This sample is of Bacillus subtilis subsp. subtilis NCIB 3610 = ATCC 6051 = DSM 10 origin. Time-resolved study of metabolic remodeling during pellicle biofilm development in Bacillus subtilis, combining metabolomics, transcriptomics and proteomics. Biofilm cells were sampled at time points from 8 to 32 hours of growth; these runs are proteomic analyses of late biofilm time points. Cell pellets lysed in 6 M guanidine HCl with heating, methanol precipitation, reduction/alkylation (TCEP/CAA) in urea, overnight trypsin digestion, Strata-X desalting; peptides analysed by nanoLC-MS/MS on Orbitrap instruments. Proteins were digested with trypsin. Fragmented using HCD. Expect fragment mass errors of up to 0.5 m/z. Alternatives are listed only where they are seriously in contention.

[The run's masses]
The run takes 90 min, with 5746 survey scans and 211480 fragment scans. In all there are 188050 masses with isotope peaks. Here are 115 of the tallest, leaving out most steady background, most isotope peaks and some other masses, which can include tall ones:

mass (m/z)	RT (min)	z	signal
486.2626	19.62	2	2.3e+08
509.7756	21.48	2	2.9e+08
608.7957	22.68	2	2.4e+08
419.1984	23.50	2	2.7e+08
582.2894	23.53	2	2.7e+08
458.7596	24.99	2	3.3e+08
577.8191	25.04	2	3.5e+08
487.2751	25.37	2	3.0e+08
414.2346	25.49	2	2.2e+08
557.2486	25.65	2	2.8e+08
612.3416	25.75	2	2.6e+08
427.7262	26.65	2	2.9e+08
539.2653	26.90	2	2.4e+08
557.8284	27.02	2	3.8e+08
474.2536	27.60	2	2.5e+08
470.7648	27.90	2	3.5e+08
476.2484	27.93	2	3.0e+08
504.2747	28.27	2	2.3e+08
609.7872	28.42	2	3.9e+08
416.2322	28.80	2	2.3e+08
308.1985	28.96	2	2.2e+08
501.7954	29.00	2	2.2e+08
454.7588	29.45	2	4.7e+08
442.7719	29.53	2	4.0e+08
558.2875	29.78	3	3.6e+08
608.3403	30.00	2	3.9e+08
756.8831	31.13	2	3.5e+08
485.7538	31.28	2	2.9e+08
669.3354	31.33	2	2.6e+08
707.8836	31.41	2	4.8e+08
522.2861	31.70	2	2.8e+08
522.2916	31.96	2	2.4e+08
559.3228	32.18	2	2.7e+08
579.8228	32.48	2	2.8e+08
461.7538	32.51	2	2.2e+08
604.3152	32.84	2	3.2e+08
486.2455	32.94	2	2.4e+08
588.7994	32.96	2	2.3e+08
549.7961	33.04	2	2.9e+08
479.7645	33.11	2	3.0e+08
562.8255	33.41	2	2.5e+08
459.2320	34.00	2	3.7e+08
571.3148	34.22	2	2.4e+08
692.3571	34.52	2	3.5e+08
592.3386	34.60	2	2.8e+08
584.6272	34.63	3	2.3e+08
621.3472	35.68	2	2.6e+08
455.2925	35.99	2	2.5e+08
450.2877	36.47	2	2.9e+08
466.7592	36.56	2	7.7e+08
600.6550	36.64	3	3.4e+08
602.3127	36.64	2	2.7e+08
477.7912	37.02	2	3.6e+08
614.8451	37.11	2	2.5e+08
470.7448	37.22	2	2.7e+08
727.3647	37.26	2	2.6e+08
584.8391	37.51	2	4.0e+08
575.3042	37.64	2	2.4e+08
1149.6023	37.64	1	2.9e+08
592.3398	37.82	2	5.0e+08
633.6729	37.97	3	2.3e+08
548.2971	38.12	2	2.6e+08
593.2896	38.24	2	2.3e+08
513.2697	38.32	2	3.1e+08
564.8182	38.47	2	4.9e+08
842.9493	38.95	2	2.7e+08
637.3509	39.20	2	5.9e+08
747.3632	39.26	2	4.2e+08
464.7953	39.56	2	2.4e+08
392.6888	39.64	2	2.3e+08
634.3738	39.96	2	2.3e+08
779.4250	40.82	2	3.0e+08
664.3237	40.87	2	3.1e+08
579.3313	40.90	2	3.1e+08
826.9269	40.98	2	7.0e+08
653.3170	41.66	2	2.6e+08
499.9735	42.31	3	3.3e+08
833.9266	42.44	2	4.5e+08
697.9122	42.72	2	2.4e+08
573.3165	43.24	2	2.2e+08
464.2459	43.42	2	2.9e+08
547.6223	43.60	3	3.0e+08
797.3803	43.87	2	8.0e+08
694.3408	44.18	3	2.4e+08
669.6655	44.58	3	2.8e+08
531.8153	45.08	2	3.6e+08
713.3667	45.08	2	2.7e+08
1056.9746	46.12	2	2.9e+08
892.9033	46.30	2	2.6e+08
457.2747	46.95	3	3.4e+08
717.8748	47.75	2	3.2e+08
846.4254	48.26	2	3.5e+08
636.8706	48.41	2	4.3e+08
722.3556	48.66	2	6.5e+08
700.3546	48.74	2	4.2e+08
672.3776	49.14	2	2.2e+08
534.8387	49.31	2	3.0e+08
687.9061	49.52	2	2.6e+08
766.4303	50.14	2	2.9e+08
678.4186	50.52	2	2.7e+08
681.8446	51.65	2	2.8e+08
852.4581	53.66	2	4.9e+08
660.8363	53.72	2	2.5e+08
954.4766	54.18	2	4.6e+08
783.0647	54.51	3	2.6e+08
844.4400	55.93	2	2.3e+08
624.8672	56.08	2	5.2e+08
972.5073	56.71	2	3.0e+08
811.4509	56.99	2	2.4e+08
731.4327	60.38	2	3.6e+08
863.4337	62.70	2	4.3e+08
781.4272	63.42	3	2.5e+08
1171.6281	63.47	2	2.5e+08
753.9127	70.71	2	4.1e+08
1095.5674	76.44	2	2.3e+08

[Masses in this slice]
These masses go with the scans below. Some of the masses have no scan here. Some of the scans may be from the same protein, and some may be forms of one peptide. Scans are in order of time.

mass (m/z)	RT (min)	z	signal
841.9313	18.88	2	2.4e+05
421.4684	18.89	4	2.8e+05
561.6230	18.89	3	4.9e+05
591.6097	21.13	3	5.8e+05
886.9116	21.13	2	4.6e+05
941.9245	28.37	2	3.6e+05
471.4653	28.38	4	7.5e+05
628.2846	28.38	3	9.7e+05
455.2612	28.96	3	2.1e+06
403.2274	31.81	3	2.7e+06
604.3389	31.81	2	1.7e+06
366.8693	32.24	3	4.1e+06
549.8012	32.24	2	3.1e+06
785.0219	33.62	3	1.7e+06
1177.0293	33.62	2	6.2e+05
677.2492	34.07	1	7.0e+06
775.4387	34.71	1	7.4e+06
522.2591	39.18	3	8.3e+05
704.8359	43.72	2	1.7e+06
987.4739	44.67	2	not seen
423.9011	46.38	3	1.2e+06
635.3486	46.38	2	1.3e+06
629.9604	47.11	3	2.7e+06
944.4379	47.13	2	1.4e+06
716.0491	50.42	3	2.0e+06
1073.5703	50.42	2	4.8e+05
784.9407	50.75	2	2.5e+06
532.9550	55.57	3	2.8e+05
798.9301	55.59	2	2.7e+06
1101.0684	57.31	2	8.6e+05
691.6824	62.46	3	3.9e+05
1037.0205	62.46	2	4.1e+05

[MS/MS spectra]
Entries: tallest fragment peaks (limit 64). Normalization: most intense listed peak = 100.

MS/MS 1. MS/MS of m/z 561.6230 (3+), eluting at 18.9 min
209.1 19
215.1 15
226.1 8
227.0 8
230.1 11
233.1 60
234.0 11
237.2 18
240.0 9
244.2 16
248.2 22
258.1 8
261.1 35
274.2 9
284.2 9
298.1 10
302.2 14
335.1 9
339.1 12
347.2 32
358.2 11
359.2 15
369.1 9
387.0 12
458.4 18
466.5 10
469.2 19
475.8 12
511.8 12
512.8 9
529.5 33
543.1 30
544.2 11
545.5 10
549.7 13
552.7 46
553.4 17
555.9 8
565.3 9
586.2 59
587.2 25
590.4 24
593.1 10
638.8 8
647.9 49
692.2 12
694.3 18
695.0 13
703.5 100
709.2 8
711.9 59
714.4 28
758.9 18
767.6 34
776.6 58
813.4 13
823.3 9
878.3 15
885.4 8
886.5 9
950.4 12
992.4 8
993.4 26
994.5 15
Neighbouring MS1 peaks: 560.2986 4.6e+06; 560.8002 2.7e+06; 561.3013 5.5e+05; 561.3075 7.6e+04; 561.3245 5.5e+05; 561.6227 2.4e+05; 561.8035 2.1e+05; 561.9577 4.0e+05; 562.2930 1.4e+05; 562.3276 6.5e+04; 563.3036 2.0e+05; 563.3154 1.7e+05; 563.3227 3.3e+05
Matched peaks: a2 = 233.1, y12^2 = 711.9, y5 = 586.2, y13^2 = 776.6, y11^2 = 647.9, b2 = 261.1, y6 = 714.4, y10^2 = 590.4, y2 = 248.2, y3-NH3 = 359.2, y7 = 813.4, y8 = 950.4, y8^2 = 475.8, y2-H2O = 230.1, precursor-H2O^3 = 555.9
Proposed peptide: MEQDTQHVKPLQTK
Conf.: high
Other candidates: n/a
Protein: Sporulation kinase A (kinA, P16497)

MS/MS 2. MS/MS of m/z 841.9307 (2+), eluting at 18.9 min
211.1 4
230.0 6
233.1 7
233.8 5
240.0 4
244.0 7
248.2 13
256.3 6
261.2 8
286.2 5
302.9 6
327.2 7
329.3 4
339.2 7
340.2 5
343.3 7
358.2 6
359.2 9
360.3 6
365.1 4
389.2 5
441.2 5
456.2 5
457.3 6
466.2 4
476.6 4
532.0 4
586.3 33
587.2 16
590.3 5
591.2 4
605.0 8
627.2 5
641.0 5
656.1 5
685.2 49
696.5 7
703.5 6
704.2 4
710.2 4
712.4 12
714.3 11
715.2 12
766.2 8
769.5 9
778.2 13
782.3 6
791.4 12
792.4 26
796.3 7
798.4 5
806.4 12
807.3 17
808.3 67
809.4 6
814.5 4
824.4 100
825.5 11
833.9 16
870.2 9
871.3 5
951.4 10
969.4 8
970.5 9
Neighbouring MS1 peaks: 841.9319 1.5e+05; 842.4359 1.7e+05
The same neutral mass as scan 1, in a different charge state and at about the same time. Recurring here: that scan's b2, y2, y5 and y6.
Matched peaks: y5 = 586.3, y2 = 248.2, b6-H2O = 715.2, y6 = 714.3, b8-H2O = 951.4, y3-NH3 = 359.2, b7 = 870.2, b5 = 605.0, b8 = 969.4, b2 = 261.2, y6-H2O = 696.5, a2 = 233.1, y2-H2O = 230.0, b7 M+1 = 871.3, b3 = 389.2
Proposed peptide: MEQDTQHVKPLQTK
Conf.: high
Other candidates: n/a
Protein: Sporulation kinase A (kinA, P16497)

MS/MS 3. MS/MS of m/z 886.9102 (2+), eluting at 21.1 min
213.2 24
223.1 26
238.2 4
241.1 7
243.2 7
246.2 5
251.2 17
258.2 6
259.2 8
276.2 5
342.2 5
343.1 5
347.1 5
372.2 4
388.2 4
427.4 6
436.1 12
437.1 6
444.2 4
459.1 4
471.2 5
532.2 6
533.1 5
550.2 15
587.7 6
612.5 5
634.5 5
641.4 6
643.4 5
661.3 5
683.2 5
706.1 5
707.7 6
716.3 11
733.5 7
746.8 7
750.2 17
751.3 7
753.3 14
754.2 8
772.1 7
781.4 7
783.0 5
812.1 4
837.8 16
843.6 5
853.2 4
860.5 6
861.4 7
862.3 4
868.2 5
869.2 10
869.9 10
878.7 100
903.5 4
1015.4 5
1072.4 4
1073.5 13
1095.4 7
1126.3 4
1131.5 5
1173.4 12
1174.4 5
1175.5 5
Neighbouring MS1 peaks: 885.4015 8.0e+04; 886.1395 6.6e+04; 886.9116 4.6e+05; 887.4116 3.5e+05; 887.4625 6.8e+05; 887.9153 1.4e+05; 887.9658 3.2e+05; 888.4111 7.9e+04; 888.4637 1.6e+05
Matched peaks: b2 = 213.2, y6 = 750.2, y14^2 = 837.8, y4 = 550.2, y3 = 436.1, y10 = 1173.4, y12^2 = 716.3, y2-NH3 = 259.2, y6 M+1 = 751.3, y7-NH3 = 861.4, y4-H2O = 532.2, y7-H2O = 860.5, b4 = 471.2, y2 = 276.2, y10 M+1 = 1174.4, y8 = 1015.4, b3 = 342.2, b6-H2O = 683.2, y7-NH3 M+1 = 862.3, y9 = 1072.4
Proposed peptide: VLEEETGHQSLNC[+57.0215]EK
Conf.: high
Other candidates: n/a
Protein: Sporulation kinase A (kinA, P16497)

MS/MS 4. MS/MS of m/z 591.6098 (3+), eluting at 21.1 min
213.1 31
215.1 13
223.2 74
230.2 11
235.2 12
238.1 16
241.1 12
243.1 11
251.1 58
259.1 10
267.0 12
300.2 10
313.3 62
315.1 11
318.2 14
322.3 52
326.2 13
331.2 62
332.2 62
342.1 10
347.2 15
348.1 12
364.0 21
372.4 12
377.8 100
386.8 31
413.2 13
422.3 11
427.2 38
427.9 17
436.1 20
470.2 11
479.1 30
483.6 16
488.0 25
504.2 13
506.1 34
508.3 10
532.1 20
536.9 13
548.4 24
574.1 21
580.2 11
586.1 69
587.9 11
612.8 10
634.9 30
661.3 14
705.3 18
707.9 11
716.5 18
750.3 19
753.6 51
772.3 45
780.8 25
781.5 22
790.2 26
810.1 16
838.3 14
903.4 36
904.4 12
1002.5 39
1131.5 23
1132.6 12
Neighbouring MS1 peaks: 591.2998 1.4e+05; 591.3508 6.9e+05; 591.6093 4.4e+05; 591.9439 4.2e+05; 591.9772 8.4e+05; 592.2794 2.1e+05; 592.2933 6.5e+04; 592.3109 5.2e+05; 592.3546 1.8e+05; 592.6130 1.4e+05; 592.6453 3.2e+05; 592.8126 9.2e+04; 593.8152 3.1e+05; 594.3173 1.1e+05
Same neutral mass as scan 3, at another charge and at about the same time. Shared peaks include scan 3's b2, b3, y3, y6 and y12^2.
Matched peaks: y5^2 = 332.2, b2 = 213.1, y13^2 = 780.8, y3 = 436.1, y4-H2O = 532.1, y6 = 750.3, y12^2 = 716.5, y9^2 = 536.9, y8^2 = 508.3, b3 = 342.1, y2-NH3 = 259.1
Proposed peptide: VLEEETGHQSLNC[+57.0215]EK
Conf.: high
Other candidates: n/a
Protein: Sporulation kinase A (kinA, P16497)

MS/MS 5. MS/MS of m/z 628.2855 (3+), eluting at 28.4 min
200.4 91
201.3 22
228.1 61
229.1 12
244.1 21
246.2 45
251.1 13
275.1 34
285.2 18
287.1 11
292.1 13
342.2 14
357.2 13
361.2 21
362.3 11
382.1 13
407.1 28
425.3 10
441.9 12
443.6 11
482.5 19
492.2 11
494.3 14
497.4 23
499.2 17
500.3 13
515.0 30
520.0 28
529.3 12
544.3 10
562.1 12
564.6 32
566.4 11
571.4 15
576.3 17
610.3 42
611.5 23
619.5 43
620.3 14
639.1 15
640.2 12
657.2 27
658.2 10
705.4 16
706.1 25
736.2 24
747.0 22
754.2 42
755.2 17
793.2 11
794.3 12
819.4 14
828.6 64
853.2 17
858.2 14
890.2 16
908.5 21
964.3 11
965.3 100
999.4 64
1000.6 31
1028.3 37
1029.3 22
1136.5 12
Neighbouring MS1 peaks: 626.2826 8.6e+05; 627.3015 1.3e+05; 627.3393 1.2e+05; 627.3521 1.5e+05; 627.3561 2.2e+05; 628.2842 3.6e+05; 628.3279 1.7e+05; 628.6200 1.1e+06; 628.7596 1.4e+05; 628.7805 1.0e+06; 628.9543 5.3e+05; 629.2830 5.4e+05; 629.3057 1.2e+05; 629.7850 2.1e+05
Matched peaks: y8 = 999.4, y13^2 = 828.6, b2 = 228.1, y2 = 246.2, y8 M+1 = 1000.6, y12^2 = 747.0, y3 = 361.2, b9^2 = 571.4, b13^2 or y13-H2O^2 = 819.4, y9 = 1136.5
Proposed peptide: NIYDQLHPC[+57.0215]DHEDVK
Conf.: fairly high
Other candidates: n/a
Protein: Sporulation kinase A (kinA, P16497)

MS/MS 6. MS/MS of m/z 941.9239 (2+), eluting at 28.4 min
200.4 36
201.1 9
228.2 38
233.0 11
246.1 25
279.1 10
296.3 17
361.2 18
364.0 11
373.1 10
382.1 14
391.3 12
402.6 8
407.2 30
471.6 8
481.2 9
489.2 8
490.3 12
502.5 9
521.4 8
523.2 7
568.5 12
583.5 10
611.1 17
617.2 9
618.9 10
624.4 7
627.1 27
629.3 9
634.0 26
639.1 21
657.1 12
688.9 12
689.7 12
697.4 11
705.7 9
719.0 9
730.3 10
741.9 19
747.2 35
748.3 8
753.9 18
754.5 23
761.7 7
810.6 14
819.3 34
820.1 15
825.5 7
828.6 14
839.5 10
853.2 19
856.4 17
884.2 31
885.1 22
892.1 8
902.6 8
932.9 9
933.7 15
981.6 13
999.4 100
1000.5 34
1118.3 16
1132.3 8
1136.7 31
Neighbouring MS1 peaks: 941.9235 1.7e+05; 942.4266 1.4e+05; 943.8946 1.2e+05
Same neutral mass as scan 5, at another charge and at about the same time. Recurring here: scan 5's b2, y2, y3, y8 and y9.
Matched peaks: y8 = 999.4, b2 = 228.2, b6 = 747.2, b13^2 or y13-H2O^2 = 819.3, y8 M+1 = 1000.5, y9 = 1136.7, b7 = 884.2, y5 = 627.1, b5 = 634.0, y2 = 246.1, b7 M+1 = 885.1, y3 = 361.2, y9-H2O = 1118.3, y4 = 490.3, b11^2 = 697.4, b3-H2O = 373.1, b6-NH3 = 730.3, b5-NH3 = 617.2, precursor-H2O^2 = 932.9, b6 M+1 = 748.3, b12^2 = 761.7
Proposed peptide: NIYDQLHPC[+57.0215]DHEDVK
Conf.: high
Other candidates: n/a
Protein: Sporulation kinase A (kinA, P16497)

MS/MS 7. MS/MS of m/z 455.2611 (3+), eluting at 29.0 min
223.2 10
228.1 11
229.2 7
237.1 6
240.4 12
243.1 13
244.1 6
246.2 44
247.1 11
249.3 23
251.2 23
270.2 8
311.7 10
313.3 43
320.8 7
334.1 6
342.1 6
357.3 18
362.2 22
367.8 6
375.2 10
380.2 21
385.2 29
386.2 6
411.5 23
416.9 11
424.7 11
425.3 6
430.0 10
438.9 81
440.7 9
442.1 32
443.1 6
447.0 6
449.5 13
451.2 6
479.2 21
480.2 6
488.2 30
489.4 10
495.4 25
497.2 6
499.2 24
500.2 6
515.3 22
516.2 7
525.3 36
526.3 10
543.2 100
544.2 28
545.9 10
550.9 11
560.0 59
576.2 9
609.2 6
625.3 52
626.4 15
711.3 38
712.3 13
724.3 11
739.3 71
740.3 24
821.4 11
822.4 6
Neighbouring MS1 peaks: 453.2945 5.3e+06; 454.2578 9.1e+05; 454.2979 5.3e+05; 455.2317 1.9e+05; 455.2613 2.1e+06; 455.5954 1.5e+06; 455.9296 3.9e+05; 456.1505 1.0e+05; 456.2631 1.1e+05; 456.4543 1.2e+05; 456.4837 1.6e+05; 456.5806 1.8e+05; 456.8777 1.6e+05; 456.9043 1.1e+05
Matched peaks: b5 = 543.2, b8^2 = 438.9, b7 = 739.3, b10^2 = 560.0, y5 = 625.3, y2 = 246.2, y5^2 = 313.3, b5-H2O = 525.3, b4 = 442.1, y4 = 488.2, b3 = 385.2, b5 M+1 = 544.2, b9^2 = 495.4, b7 M+1 = 740.3, y7^2 = 411.5, y5 M+1 = 626.4, precursor-H2O^3 = 449.5, y2-H2O = 228.1, y7 = 821.4, y6 = 724.3, b10-H2O^2 = 550.9, y4 M+1 = 489.4, b6-H2O^2 = 311.7, y3 = 375.2, b5-H2O M+1 = 526.3, b2 = 270.2, b6^2 = 320.8, b4 M+1 = 443.1, y7 M+1 = 822.4, b11^2 = 609.2, b3 M+1 = 386.2, b4-NH3 = 425.3
Proposed peptide: RLDGTPVHLEVK
Conf.: high
Other candidates: n/a
Protein: Sporulation kinase A (kinA, P16497)

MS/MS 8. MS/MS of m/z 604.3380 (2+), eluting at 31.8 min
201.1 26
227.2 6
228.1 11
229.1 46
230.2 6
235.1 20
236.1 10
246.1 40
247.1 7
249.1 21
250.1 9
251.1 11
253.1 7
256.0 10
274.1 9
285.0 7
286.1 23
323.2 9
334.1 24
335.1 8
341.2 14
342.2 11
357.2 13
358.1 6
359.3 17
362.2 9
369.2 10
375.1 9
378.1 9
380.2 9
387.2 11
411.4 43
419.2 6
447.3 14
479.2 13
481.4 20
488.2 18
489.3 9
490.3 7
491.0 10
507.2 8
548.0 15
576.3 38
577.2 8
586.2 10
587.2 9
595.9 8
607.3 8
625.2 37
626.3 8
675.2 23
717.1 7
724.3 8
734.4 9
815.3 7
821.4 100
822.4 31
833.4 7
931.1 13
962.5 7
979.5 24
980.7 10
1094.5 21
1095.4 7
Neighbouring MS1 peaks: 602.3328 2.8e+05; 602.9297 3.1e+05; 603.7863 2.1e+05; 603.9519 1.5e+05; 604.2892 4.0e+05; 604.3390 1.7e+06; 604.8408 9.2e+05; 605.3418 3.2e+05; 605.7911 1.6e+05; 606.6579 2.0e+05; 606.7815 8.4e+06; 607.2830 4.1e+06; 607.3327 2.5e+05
Relative to scan 7, this peptide measures about 156.10 Da lighter. The peaks in common include scan 7's y2, y3, y4, y5, y6, y7 and y7^2. Shifted by that mass: that scan's b3 to 229.1 (b2 here), b4 to 286.1 (b3 here), b5 to 387.2 (b4 here).
Matched peaks: y7 = 821.4, b2 = 229.1, y7^2 = 411.4, y2 = 246.1, y5 = 625.2, y7 M+1 = 822.4, a2 = 201.1, y9 = 979.5, b3 = 286.1, y10 = 1094.5, y4 = 488.2, y10^2 = 548.0, y3-H2O = 357.2, y2-H2O = 228.1, b4 = 387.2, b4-H2O = 369.2, y9 M+1 = 980.7, y3 = 375.1, y5 M+1 = 626.3, y5-H2O = 607.3, y6 = 724.3, b8-H2O = 815.3, y10 M+1 = 1095.4, b8 = 833.4
Proposed peptide: LDGTPVHLEVK
Conf.: high
Other candidates: n/a
Protein: Sporulation kinase A (kinA, P16497)

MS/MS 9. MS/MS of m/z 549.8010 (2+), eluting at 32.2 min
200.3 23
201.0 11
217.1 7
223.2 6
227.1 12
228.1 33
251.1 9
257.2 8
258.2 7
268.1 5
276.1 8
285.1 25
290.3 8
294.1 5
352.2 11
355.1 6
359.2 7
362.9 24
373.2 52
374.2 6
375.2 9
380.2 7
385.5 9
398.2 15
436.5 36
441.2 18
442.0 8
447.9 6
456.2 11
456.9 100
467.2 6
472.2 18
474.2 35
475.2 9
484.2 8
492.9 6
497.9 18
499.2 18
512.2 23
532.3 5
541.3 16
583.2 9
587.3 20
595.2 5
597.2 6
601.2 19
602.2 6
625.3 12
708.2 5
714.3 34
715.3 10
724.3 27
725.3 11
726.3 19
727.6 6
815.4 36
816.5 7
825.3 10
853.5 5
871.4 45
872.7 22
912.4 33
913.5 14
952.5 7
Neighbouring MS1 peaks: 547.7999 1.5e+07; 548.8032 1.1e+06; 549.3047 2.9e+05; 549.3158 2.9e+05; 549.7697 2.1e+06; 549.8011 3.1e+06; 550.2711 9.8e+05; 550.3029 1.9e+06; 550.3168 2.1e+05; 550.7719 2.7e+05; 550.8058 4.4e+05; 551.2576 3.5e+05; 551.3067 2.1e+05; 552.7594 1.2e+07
Matched peaks: y3 = 373.2, y7 = 871.4, y7^2 = 436.5, y4 = 474.2, b2 = 228.1, y6 = 724.3, y6^2 = 362.9, b4 = 512.2, y5 = 587.3, b6 = 726.3, b5 = 625.3, y4-H2O = 456.2, y6 M+1 = 725.3, b3 = 375.2, y4 M+1 = 475.2, y2 = 276.1, b8 = 952.5, y8^2 = 492.9, y3 M+1 = 374.2, y5^2 = 294.1, y7-H2O = 853.5
Proposed peptide: NIFHITPEK
Conf.: high
Other candidates: n/a
Protein: Probable phosphatase YqeG (yqeG, P54452)

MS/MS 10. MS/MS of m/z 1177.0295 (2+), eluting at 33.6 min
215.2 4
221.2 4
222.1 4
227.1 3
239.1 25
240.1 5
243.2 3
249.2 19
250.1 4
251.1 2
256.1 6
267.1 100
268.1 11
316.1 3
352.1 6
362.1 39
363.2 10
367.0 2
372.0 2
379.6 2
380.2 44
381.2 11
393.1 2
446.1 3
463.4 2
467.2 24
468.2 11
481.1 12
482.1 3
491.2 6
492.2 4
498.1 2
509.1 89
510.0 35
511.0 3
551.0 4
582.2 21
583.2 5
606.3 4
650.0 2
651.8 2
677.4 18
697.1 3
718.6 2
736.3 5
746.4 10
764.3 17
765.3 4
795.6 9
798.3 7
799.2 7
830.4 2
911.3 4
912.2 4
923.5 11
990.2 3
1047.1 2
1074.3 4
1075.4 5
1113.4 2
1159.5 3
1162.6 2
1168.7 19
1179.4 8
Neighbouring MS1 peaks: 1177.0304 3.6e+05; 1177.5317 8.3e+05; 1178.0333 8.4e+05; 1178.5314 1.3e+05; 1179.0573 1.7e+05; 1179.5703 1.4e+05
Matched peaks: b2 = 267.1, b4 = 509.1, b3 = 380.2, b3-H2O = 362.1, b4 M+1 = 510.0, a2 = 239.1, y3 = 467.2, y4 = 582.2, b2-H2O = 249.2, b6 = 677.4, b7 = 764.3, a4 = 481.1, b3 M+1 = 381.2, b7-H2O = 746.4, b3-H2O M+1 = 363.2, y13^2 = 795.6, y6 = 798.3, a3 = 352.1, b4-H2O = 491.2, y4 M+1 = 583.2, a7 = 736.3, b7 M+1 = 765.3, b5 = 606.3, y7 = 911.3
Proposed peptide: HEIEPASPESTTYITDDYER
Conf.: high
Other candidates: n/a
Protein: Sporulation kinase A (kinA, P16497)

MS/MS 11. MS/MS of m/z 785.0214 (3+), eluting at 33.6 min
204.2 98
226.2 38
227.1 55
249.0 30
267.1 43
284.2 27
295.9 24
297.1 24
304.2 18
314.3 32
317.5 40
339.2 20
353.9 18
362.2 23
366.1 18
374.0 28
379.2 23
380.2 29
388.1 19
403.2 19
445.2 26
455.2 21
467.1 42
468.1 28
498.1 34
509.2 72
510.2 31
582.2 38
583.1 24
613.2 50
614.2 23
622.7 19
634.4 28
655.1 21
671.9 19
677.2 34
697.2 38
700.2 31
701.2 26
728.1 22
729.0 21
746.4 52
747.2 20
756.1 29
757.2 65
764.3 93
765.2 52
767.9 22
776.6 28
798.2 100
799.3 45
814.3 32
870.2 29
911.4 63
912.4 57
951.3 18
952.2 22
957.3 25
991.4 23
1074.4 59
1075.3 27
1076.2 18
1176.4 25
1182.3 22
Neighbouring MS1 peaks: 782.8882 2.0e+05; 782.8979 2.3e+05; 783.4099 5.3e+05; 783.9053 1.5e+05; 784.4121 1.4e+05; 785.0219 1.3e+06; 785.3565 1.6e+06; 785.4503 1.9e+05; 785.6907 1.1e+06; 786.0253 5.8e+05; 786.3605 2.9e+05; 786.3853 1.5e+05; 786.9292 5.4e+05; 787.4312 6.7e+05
The same neutral mass as scan 10, at another charge and at about the same time. Shared peaks include scan 10's b3, b4, b6, b7, y3, y4, y6 and y7.
Matched peaks: y6 = 798.2, b7 = 764.3, b4 = 509.2, y7 = 911.4, y8 = 1074.4, b7 M+1 = 765.2, y6 M+1 = 799.3, b2 = 267.1, y3 = 467.1, y4 = 582.2, y5 = 697.2, b6 = 677.2, b4 M+1 = 510.2, b2-H2O = 249.0, b3 = 380.2, y8 M+1 = 1075.3, b6^2 = 339.2, y2 = 304.2
Proposed peptide: HEIEPASPESTTYITDDYER
Conf.: high
Other candidates: n/a
Protein: Sporulation kinase A (kinA, P16497)

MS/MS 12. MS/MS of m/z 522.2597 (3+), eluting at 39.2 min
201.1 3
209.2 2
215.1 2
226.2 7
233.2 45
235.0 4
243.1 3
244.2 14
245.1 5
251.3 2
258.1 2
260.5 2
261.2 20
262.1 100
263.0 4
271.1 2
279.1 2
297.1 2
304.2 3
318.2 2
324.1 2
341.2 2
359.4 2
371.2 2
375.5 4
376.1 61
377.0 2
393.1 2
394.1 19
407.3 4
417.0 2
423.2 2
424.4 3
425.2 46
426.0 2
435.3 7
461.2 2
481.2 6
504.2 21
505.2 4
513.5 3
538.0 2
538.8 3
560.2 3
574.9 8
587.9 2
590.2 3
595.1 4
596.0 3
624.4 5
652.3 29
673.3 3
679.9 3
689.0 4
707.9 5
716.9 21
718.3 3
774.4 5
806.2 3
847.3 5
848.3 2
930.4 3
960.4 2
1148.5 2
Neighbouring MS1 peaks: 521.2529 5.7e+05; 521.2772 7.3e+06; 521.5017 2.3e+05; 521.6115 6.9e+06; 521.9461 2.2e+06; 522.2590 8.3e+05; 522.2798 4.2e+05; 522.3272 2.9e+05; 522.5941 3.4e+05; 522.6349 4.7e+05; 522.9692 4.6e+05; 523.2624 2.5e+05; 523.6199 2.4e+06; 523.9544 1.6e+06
Matched peaks: y9^2 = 574.9, y10^2 = 624.4, y11^2 = 689.0, y4 = 590.2, b10^2 = 538.8, b3 = 318.2, y7 = 960.4, b4 = 417.0, y9 = 1148.5
Proposed peptide: GMEVGMIEQTWKR
Conf.: fairly high
Other candidates: n/a
Protein: Sporulation kinase A (kinA, P16497)

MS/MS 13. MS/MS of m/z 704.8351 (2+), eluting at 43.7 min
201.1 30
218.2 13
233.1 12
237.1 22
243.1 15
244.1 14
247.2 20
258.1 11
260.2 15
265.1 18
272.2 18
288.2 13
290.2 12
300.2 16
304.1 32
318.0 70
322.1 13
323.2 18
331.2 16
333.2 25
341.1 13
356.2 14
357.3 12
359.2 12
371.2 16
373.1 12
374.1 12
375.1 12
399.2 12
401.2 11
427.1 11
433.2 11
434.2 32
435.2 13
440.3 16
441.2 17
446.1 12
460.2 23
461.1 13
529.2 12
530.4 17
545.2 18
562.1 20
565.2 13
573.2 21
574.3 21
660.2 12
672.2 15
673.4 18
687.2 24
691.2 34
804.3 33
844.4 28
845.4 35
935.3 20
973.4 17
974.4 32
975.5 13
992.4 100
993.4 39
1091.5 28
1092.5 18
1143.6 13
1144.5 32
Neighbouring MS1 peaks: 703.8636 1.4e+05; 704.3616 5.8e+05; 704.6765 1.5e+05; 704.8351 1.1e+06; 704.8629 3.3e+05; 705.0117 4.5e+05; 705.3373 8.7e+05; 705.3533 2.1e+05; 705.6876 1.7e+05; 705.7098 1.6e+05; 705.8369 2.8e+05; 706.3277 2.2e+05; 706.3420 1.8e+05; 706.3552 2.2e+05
Compared with scan 12, the neutral mass is about 156.10 Da lighter. Recurring here: that scan's b3. Moved by the same mass: that scan's y4 to 434.2 (y3 here), y7 to 804.3 (y6 here), y9 to 992.4 (y8 here).
Matched peaks: y8 = 992.4, b3 = 318.0, y8 M+1 = 993.4, y5 = 691.2, y6 = 804.3, y3 = 434.2, y9 = 1091.5, y2 = 333.2, y4 = 562.1, y7 = 935.3, y9 M+1 = 1092.5, y4-NH3 = 545.2, y3 M+1 = 435.2, a5 = 446.1, b4-H2O = 399.2, a3 = 290.2
Proposed peptide: GMEVGMIEQTWK
Conf.: high
Other candidates: n/a
Protein: Sporulation kinase A (kinA, P16497)

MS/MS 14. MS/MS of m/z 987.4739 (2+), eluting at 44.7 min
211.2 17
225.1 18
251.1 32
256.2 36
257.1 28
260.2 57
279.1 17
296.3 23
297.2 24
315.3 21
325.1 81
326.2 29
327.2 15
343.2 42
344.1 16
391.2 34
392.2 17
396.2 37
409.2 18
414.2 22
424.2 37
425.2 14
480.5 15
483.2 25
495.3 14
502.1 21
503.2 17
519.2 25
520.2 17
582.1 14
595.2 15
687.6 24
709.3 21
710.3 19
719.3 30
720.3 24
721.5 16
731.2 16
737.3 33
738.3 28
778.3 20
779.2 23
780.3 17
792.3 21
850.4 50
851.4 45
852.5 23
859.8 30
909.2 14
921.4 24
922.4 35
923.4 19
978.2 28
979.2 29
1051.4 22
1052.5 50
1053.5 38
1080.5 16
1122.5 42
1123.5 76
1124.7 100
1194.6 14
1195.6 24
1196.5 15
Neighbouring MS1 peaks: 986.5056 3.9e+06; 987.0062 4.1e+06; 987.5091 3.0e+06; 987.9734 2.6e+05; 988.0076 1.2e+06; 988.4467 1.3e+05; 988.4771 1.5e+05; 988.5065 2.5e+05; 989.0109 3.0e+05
Matched peaks: no assignments
Proposed peptide: no peptide assigned

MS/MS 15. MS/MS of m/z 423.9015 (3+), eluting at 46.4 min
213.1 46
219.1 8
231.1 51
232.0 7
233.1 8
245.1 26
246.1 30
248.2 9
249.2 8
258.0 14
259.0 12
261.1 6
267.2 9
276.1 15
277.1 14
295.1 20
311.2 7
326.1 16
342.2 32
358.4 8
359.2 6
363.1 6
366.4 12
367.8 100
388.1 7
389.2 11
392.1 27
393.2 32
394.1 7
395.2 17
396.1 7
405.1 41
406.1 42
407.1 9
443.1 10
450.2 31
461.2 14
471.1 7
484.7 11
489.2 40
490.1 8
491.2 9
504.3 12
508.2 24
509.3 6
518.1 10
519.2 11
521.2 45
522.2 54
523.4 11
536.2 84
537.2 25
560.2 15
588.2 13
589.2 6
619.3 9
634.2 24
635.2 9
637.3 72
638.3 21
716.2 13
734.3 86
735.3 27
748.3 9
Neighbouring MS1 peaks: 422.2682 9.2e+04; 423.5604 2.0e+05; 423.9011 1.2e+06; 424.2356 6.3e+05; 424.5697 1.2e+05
Matched peaks: y6^2 = 367.8, y6 = 734.3, b4 = 536.2, y5 = 637.3, y4 = 522.2, b3-NH3 = 406.1, b3-H2O = 405.1, y3 = 393.2, y2 = 246.1, y6 M+1 = 735.3, b4 M+1 = 537.2, y5 M+1 = 638.3, a3 = 395.2, b2 = 276.1, y4 M+1 = 523.4, b3-NH3 M+1 = 407.1, b6 = 748.3, y3 M+1 = 394.1
Proposed peptide: KFFLPDEFVK
Conf.: high
Other candidates: n/a
Protein: Probable phosphatase YqeG (yqeG, P54452)

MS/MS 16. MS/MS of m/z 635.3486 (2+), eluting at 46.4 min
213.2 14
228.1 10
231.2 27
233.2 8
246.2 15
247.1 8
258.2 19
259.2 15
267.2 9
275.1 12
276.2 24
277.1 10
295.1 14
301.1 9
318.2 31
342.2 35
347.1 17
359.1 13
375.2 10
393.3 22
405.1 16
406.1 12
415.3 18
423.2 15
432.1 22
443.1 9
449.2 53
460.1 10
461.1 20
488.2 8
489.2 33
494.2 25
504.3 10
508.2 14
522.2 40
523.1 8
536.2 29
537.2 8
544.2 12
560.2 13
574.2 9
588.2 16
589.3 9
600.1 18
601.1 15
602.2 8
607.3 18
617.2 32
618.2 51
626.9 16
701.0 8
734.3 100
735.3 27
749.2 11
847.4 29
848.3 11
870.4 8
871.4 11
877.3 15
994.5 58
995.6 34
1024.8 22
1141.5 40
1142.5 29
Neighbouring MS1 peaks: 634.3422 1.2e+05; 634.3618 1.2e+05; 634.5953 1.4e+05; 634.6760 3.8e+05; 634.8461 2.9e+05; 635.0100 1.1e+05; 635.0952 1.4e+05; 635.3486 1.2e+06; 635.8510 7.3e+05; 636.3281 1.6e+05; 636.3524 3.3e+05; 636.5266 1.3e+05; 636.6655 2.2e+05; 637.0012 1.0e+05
Same neutral mass as scan 15, at another charge and at about the same time. Shared peaks include that scan's b2, b4, y2, y3, y4 and y6.
Matched peaks: y6 = 734.3, y8 = 994.5, y9 = 1141.5, y4 = 522.2, y8 M+1 = 995.6, b4 = 536.2, y9 M+1 = 1142.5, y7 = 847.4, y6 M+1 = 735.3, b2 = 276.2, y3 = 393.3, b2-H2O = 258.2, b3-H2O = 405.1, b3 = 423.2, y2 = 246.2, b7 = 877.3, a4 = 508.2, y7 M+1 = 848.3, y3-H2O = 375.2, y2-H2O = 228.1, b4 M+1 = 537.2, y4 M+1 = 523.1
Proposed peptide: KFFLPDEFVK
Conf.: high
Other candidates: n/a
Protein: Probable phosphatase YqeG (yqeG, P54452)

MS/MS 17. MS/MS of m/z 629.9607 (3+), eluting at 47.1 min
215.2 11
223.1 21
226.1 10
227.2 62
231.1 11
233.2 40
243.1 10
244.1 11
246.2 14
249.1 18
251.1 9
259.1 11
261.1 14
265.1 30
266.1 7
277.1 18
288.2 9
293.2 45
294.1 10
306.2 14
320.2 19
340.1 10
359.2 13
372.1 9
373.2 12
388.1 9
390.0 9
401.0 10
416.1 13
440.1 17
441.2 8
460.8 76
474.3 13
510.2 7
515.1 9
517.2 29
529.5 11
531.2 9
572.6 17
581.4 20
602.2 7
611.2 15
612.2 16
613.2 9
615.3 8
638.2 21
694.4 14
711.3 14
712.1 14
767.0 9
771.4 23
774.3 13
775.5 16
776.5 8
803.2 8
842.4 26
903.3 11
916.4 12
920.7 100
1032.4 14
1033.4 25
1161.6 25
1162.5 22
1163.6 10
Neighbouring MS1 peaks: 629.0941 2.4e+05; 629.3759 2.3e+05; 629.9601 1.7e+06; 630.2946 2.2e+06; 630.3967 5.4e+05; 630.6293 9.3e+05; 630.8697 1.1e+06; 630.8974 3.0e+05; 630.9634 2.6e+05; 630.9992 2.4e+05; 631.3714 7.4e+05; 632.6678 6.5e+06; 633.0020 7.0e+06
Matched peaks: y9 = 1161.6, y9 M+1 = 1162.5, y10^2 = 638.2, y9^2 = 581.4, b3-H2O = 320.2, y5 = 611.2, y2 = 246.2, y11^2 = 711.3, y8 = 1032.4, y5^2 = 306.2, y6 = 774.3, y4 = 474.3, y3 = 359.2, y7 = 903.3, y9^3 or y6^2 = 388.1
Proposed peptide: SSYEFIEEEYHDIVK
Conf.: high
Other candidates: n/a
Protein: Sporulation kinase A (kinA, P16497)

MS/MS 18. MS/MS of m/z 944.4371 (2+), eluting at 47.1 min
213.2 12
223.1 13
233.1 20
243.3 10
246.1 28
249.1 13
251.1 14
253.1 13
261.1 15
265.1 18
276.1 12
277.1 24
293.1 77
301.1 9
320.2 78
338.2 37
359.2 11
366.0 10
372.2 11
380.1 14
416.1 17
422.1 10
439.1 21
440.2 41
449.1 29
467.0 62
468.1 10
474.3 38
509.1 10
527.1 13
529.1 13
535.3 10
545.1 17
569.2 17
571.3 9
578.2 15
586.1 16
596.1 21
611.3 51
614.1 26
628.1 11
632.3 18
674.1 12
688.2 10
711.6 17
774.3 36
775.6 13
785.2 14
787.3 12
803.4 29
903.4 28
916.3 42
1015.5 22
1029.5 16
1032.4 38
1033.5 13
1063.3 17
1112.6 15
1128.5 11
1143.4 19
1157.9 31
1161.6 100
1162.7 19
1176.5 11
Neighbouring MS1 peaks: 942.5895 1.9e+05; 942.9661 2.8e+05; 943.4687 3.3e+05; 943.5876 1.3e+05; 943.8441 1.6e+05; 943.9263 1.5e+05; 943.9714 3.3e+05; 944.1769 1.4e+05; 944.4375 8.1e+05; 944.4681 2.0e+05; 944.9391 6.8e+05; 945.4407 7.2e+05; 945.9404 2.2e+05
The same neutral mass as scan 17, in a different charge state and at about the same time. Recurring here: scan 17's y2, y3, y4, y5, y6, y7, y8 and y9.
Matched peaks: y9 = 1161.6, b4 = 467.0, y5 = 611.3, y4 = 474.3, y8 = 1032.4, b3 = 338.2, y6 = 774.3, b4-H2O = 449.1, y7 = 903.4, y2 = 246.1, b5 = 614.1, b5-H2O = 596.1, a4 = 439.1, y9 M+1 = 1162.7, y8 M+1 = 1033.5, y3 = 359.2, b4 M+1 = 468.1
Proposed peptide: SSYEFIEEEYHDIVK
Conf.: high
Other candidates: n/a
Protein: Sporulation kinase A (kinA, P16497)

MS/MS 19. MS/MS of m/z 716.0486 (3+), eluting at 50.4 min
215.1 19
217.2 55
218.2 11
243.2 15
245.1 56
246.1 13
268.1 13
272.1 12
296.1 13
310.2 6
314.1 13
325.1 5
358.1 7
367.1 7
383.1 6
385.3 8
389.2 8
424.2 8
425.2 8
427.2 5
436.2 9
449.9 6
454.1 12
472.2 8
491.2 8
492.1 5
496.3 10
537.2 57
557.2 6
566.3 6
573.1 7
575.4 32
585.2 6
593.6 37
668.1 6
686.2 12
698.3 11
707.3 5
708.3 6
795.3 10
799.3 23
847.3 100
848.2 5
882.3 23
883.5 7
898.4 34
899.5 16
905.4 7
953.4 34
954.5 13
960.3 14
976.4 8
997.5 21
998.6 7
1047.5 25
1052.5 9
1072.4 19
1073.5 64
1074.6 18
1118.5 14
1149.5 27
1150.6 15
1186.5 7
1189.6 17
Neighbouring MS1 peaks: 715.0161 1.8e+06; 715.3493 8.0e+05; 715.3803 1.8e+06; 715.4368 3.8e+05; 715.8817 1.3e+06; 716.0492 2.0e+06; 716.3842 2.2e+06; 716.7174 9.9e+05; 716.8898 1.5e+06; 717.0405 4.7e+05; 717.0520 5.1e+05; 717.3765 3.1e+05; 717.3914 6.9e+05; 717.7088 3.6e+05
Matched peaks: b8 = 898.4, y9 = 953.4, y11^2 = 575.4, y11 = 1149.5, y8 = 882.3, b7 = 799.3, b9 = 997.5, b8 M+1 = 899.5, y11 M+1 = 1150.6, y9 M+1 = 954.5, b6 = 686.2, b4-H2O = 454.1, y7 = 795.3, y10 = 1052.5, y3 = 389.2, b4 = 472.2, b5 = 573.1, y8 M+1 = 883.5, b9 M+1 = 998.6, y11-H2O^2 = 566.3, b8^2 = 449.9, y6 = 708.3
Proposed peptide: NGYHTILVVPVASSDGFITR
Conf.: high
Other candidates: n/a
Protein: Probable phosphatase YqeG (yqeG, P54452)

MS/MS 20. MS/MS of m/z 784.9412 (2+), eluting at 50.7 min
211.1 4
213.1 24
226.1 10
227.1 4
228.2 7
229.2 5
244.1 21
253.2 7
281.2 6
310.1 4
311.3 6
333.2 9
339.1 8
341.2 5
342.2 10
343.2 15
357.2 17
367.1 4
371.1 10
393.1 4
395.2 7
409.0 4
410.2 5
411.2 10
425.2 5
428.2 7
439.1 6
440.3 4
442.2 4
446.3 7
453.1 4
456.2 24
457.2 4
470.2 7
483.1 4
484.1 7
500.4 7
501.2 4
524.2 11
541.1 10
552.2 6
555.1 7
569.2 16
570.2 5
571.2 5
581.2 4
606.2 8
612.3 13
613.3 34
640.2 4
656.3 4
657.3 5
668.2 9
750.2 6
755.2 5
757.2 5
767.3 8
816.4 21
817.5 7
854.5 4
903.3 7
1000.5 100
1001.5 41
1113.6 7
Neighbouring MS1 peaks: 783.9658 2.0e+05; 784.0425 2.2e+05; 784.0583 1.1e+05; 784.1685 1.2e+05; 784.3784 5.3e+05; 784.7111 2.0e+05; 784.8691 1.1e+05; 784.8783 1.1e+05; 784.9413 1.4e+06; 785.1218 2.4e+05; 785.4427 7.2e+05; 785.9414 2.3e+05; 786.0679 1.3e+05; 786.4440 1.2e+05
Matched peaks: y9 = 1000.5, y9 M+1 = 1001.5, b2 = 213.1, b4 = 456.2, y7 = 816.4, b5 = 569.2, b3 = 342.2, a5 = 541.1, y3 = 333.2, y5 = 606.2, y8 = 903.3, y10 = 1113.6, y7 M+1 = 817.5, y4 = 446.3, b4-NH3 = 439.1, b5-NH3 = 552.2, b5 M+1 = 570.2, b4 M+1 = 457.2
Proposed peptide: LVENLPSPLC[+57.0215]ISVK
Conf.: high
Other candidates: n/a
Protein: Sporulation kinase A (kinA, P16497)

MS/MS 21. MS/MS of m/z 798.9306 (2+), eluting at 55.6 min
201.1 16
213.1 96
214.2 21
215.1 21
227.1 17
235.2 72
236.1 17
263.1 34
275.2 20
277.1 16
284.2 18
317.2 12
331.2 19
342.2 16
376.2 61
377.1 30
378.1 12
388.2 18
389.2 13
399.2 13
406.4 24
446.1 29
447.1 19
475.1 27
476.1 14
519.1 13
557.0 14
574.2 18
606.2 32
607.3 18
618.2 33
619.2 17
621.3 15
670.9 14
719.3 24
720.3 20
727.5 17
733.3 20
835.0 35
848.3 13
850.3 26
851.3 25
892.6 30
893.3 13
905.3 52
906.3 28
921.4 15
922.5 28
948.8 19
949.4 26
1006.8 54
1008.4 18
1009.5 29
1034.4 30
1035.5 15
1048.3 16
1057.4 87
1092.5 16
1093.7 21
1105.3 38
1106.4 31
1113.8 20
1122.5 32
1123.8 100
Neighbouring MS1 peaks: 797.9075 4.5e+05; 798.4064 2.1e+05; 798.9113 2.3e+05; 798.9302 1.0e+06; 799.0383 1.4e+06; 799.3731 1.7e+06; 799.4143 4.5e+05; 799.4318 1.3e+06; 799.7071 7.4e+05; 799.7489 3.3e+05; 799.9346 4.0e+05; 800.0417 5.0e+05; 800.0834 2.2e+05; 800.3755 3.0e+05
Matched peaks: b2 = 213.1, b3 = 376.2, y11 = 1122.5, y6 = 606.2, b4 = 475.1, y8 = 850.3, y7 = 719.3, y3 = 275.2, y10 = 1008.4, y4 = 388.2, y2-NH3 = 201.1, y9 = 921.4, y5 = 519.1
Proposed peptide: IVYVNSAMLSMLGAK
Conf.: high
Other candidates: n/a
Protein: Sporulation kinase A (kinA, P16497)

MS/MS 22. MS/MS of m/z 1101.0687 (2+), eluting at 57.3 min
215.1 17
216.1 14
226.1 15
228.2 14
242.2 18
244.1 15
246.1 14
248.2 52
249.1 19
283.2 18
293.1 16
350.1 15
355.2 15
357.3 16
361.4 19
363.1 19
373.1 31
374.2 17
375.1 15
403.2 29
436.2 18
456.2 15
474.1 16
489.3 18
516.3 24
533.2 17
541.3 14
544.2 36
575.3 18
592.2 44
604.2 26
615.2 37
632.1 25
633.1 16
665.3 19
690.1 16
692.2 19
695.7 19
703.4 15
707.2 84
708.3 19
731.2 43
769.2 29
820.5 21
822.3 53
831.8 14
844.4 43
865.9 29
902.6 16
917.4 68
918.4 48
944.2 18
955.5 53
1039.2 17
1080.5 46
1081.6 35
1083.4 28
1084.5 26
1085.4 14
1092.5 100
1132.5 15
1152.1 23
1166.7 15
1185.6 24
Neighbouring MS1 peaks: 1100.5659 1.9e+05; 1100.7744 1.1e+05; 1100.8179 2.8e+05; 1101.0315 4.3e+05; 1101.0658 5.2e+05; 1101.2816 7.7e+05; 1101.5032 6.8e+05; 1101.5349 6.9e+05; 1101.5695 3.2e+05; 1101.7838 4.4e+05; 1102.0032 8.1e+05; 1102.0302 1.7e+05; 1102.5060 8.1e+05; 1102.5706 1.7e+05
Matched peaks: b7 = 844.4, b6 = 731.2, y6 = 615.2, b3 = 373.1, y4 = 403.2, a5 = 604.2, b5 = 632.1, y11 = 1185.6, y5 = 516.3, b4 = 533.2
Proposed peptide: KEDC[+57.0215]VVIGDQLLTDVLGGNR
Conf.: high
Other candidates: n/a
Protein: Probable phosphatase YqeG (yqeG, P54452)

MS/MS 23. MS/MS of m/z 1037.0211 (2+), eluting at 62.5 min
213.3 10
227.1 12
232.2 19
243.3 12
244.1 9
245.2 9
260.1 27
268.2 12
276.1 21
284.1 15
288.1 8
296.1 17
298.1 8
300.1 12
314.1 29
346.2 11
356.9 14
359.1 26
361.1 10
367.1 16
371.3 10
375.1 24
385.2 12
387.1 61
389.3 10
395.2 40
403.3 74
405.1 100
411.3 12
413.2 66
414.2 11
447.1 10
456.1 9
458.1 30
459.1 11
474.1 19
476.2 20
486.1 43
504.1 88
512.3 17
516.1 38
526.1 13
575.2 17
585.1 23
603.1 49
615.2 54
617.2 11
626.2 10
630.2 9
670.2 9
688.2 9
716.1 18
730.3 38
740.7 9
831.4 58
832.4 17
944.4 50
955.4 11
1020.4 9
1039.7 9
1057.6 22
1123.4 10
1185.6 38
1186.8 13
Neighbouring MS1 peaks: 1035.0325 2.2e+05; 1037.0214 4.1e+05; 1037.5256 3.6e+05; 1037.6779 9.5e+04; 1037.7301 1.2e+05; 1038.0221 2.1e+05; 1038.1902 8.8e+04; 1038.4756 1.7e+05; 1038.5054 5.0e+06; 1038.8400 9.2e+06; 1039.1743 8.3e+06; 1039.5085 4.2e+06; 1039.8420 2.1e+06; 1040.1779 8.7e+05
Compared with scan 22, the neutral mass is about 128.10 Da lighter. The peaks in common include that scan's y4, y5, y6 and y11. Shifted by that mass: scan 22's b4 to 405.1 (b3 here), b5 to 504.1 (b4 here), b6 to 603.1 (b5 here), b7 to 716.1 (b6 here).
Matched peaks: b3 = 405.1, b4 = 504.1, y4 = 403.3, b3-H2O = 387.1, y8 = 831.4, y6 = 615.2, y9 = 944.4, b5 = 603.1, b4-H2O = 486.1, y5 = 516.1, y11 = 1185.6, y7 = 730.3, b5-H2O = 585.1, y10 = 1057.6, a4 = 476.2, b6 = 716.1, y8 M+1 = 832.4, a5 = 575.2, b2-H2O = 227.1, y4-H2O = 385.2, y3 = 346.2
Proposed peptide: EDC[+57.0215]VVIGDQLLTDVLGGNR
Conf.: high
Other candidates: n/a
Protein: Probable phosphatase YqeG (yqeG, P54452)

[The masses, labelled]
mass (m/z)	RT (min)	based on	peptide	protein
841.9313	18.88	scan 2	MEQDTQHVKPLQTK	kinA
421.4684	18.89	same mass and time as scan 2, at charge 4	MEQDTQHVKPLQTK	kinA
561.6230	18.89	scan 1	MEQDTQHVKPLQTK	kinA
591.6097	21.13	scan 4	VLEEETGHQSLNC[+57.0215]EK	kinA
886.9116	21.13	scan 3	VLEEETGHQSLNC[+57.0215]EK	kinA
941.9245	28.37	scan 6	NIYDQLHPC[+57.0215]DHEDVK	kinA
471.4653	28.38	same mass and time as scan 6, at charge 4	NIYDQLHPC[+57.0215]DHEDVK	kinA
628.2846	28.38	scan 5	NIYDQLHPC[+57.0215]DHEDVK	kinA
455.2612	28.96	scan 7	RLDGTPVHLEVK	kinA
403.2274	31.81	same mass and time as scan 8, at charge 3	LDGTPVHLEVK	kinA
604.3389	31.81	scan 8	LDGTPVHLEVK	kinA
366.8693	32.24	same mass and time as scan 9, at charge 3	NIFHITPEK	yqeG
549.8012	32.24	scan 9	NIFHITPEK	yqeG
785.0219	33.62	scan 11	HEIEPASPESTTYITDDYER	kinA
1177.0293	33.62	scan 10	HEIEPASPESTTYITDDYER	kinA
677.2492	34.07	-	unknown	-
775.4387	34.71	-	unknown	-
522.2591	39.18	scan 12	GMEVGMIEQTWKR	kinA
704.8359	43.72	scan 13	GMEVGMIEQTWK	kinA
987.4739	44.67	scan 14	unknown	-
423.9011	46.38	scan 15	KFFLPDEFVK	yqeG
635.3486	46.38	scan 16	KFFLPDEFVK	yqeG
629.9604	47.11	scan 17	SSYEFIEEEYHDIVK	kinA
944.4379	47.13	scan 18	SSYEFIEEEYHDIVK	kinA
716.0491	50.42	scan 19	NGYHTILVVPVASSDGFITR	yqeG
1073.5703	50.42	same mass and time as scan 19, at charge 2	NGYHTILVVPVASSDGFITR	yqeG
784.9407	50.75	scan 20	LVENLPSPLC[+57.0215]ISVK	kinA
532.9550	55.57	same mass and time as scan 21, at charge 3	IVYVNSAMLSMLGAK	kinA
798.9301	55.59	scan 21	IVYVNSAMLSMLGAK	kinA
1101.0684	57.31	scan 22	KEDC[+57.0215]VVIGDQLLTDVLGGNR	yqeG
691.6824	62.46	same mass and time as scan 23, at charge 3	EDC[+57.0215]VVIGDQLLTDVLGGNR	yqeG
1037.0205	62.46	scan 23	EDC[+57.0215]VVIGDQLLTDVLGGNR	yqeG

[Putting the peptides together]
- Scans 1, 2, 3, 4, 5, 6, 7, 8, 10, 11, 12, 13, 17, 18, 20 and 21: 11 peptides of Sporulation kinase A (kinA, P16497). These scans cover residues 1-14, 113-161, 164-178, 187-201, 210-233 and 311-325 of its 606 residues.
- Scans 9, 15, 16, 19, 22 and 23: 5 peptides of Probable phosphatase YqeG (yqeG, P54452). These scans cover residues 4-22 and 110-149 of its 172 residues.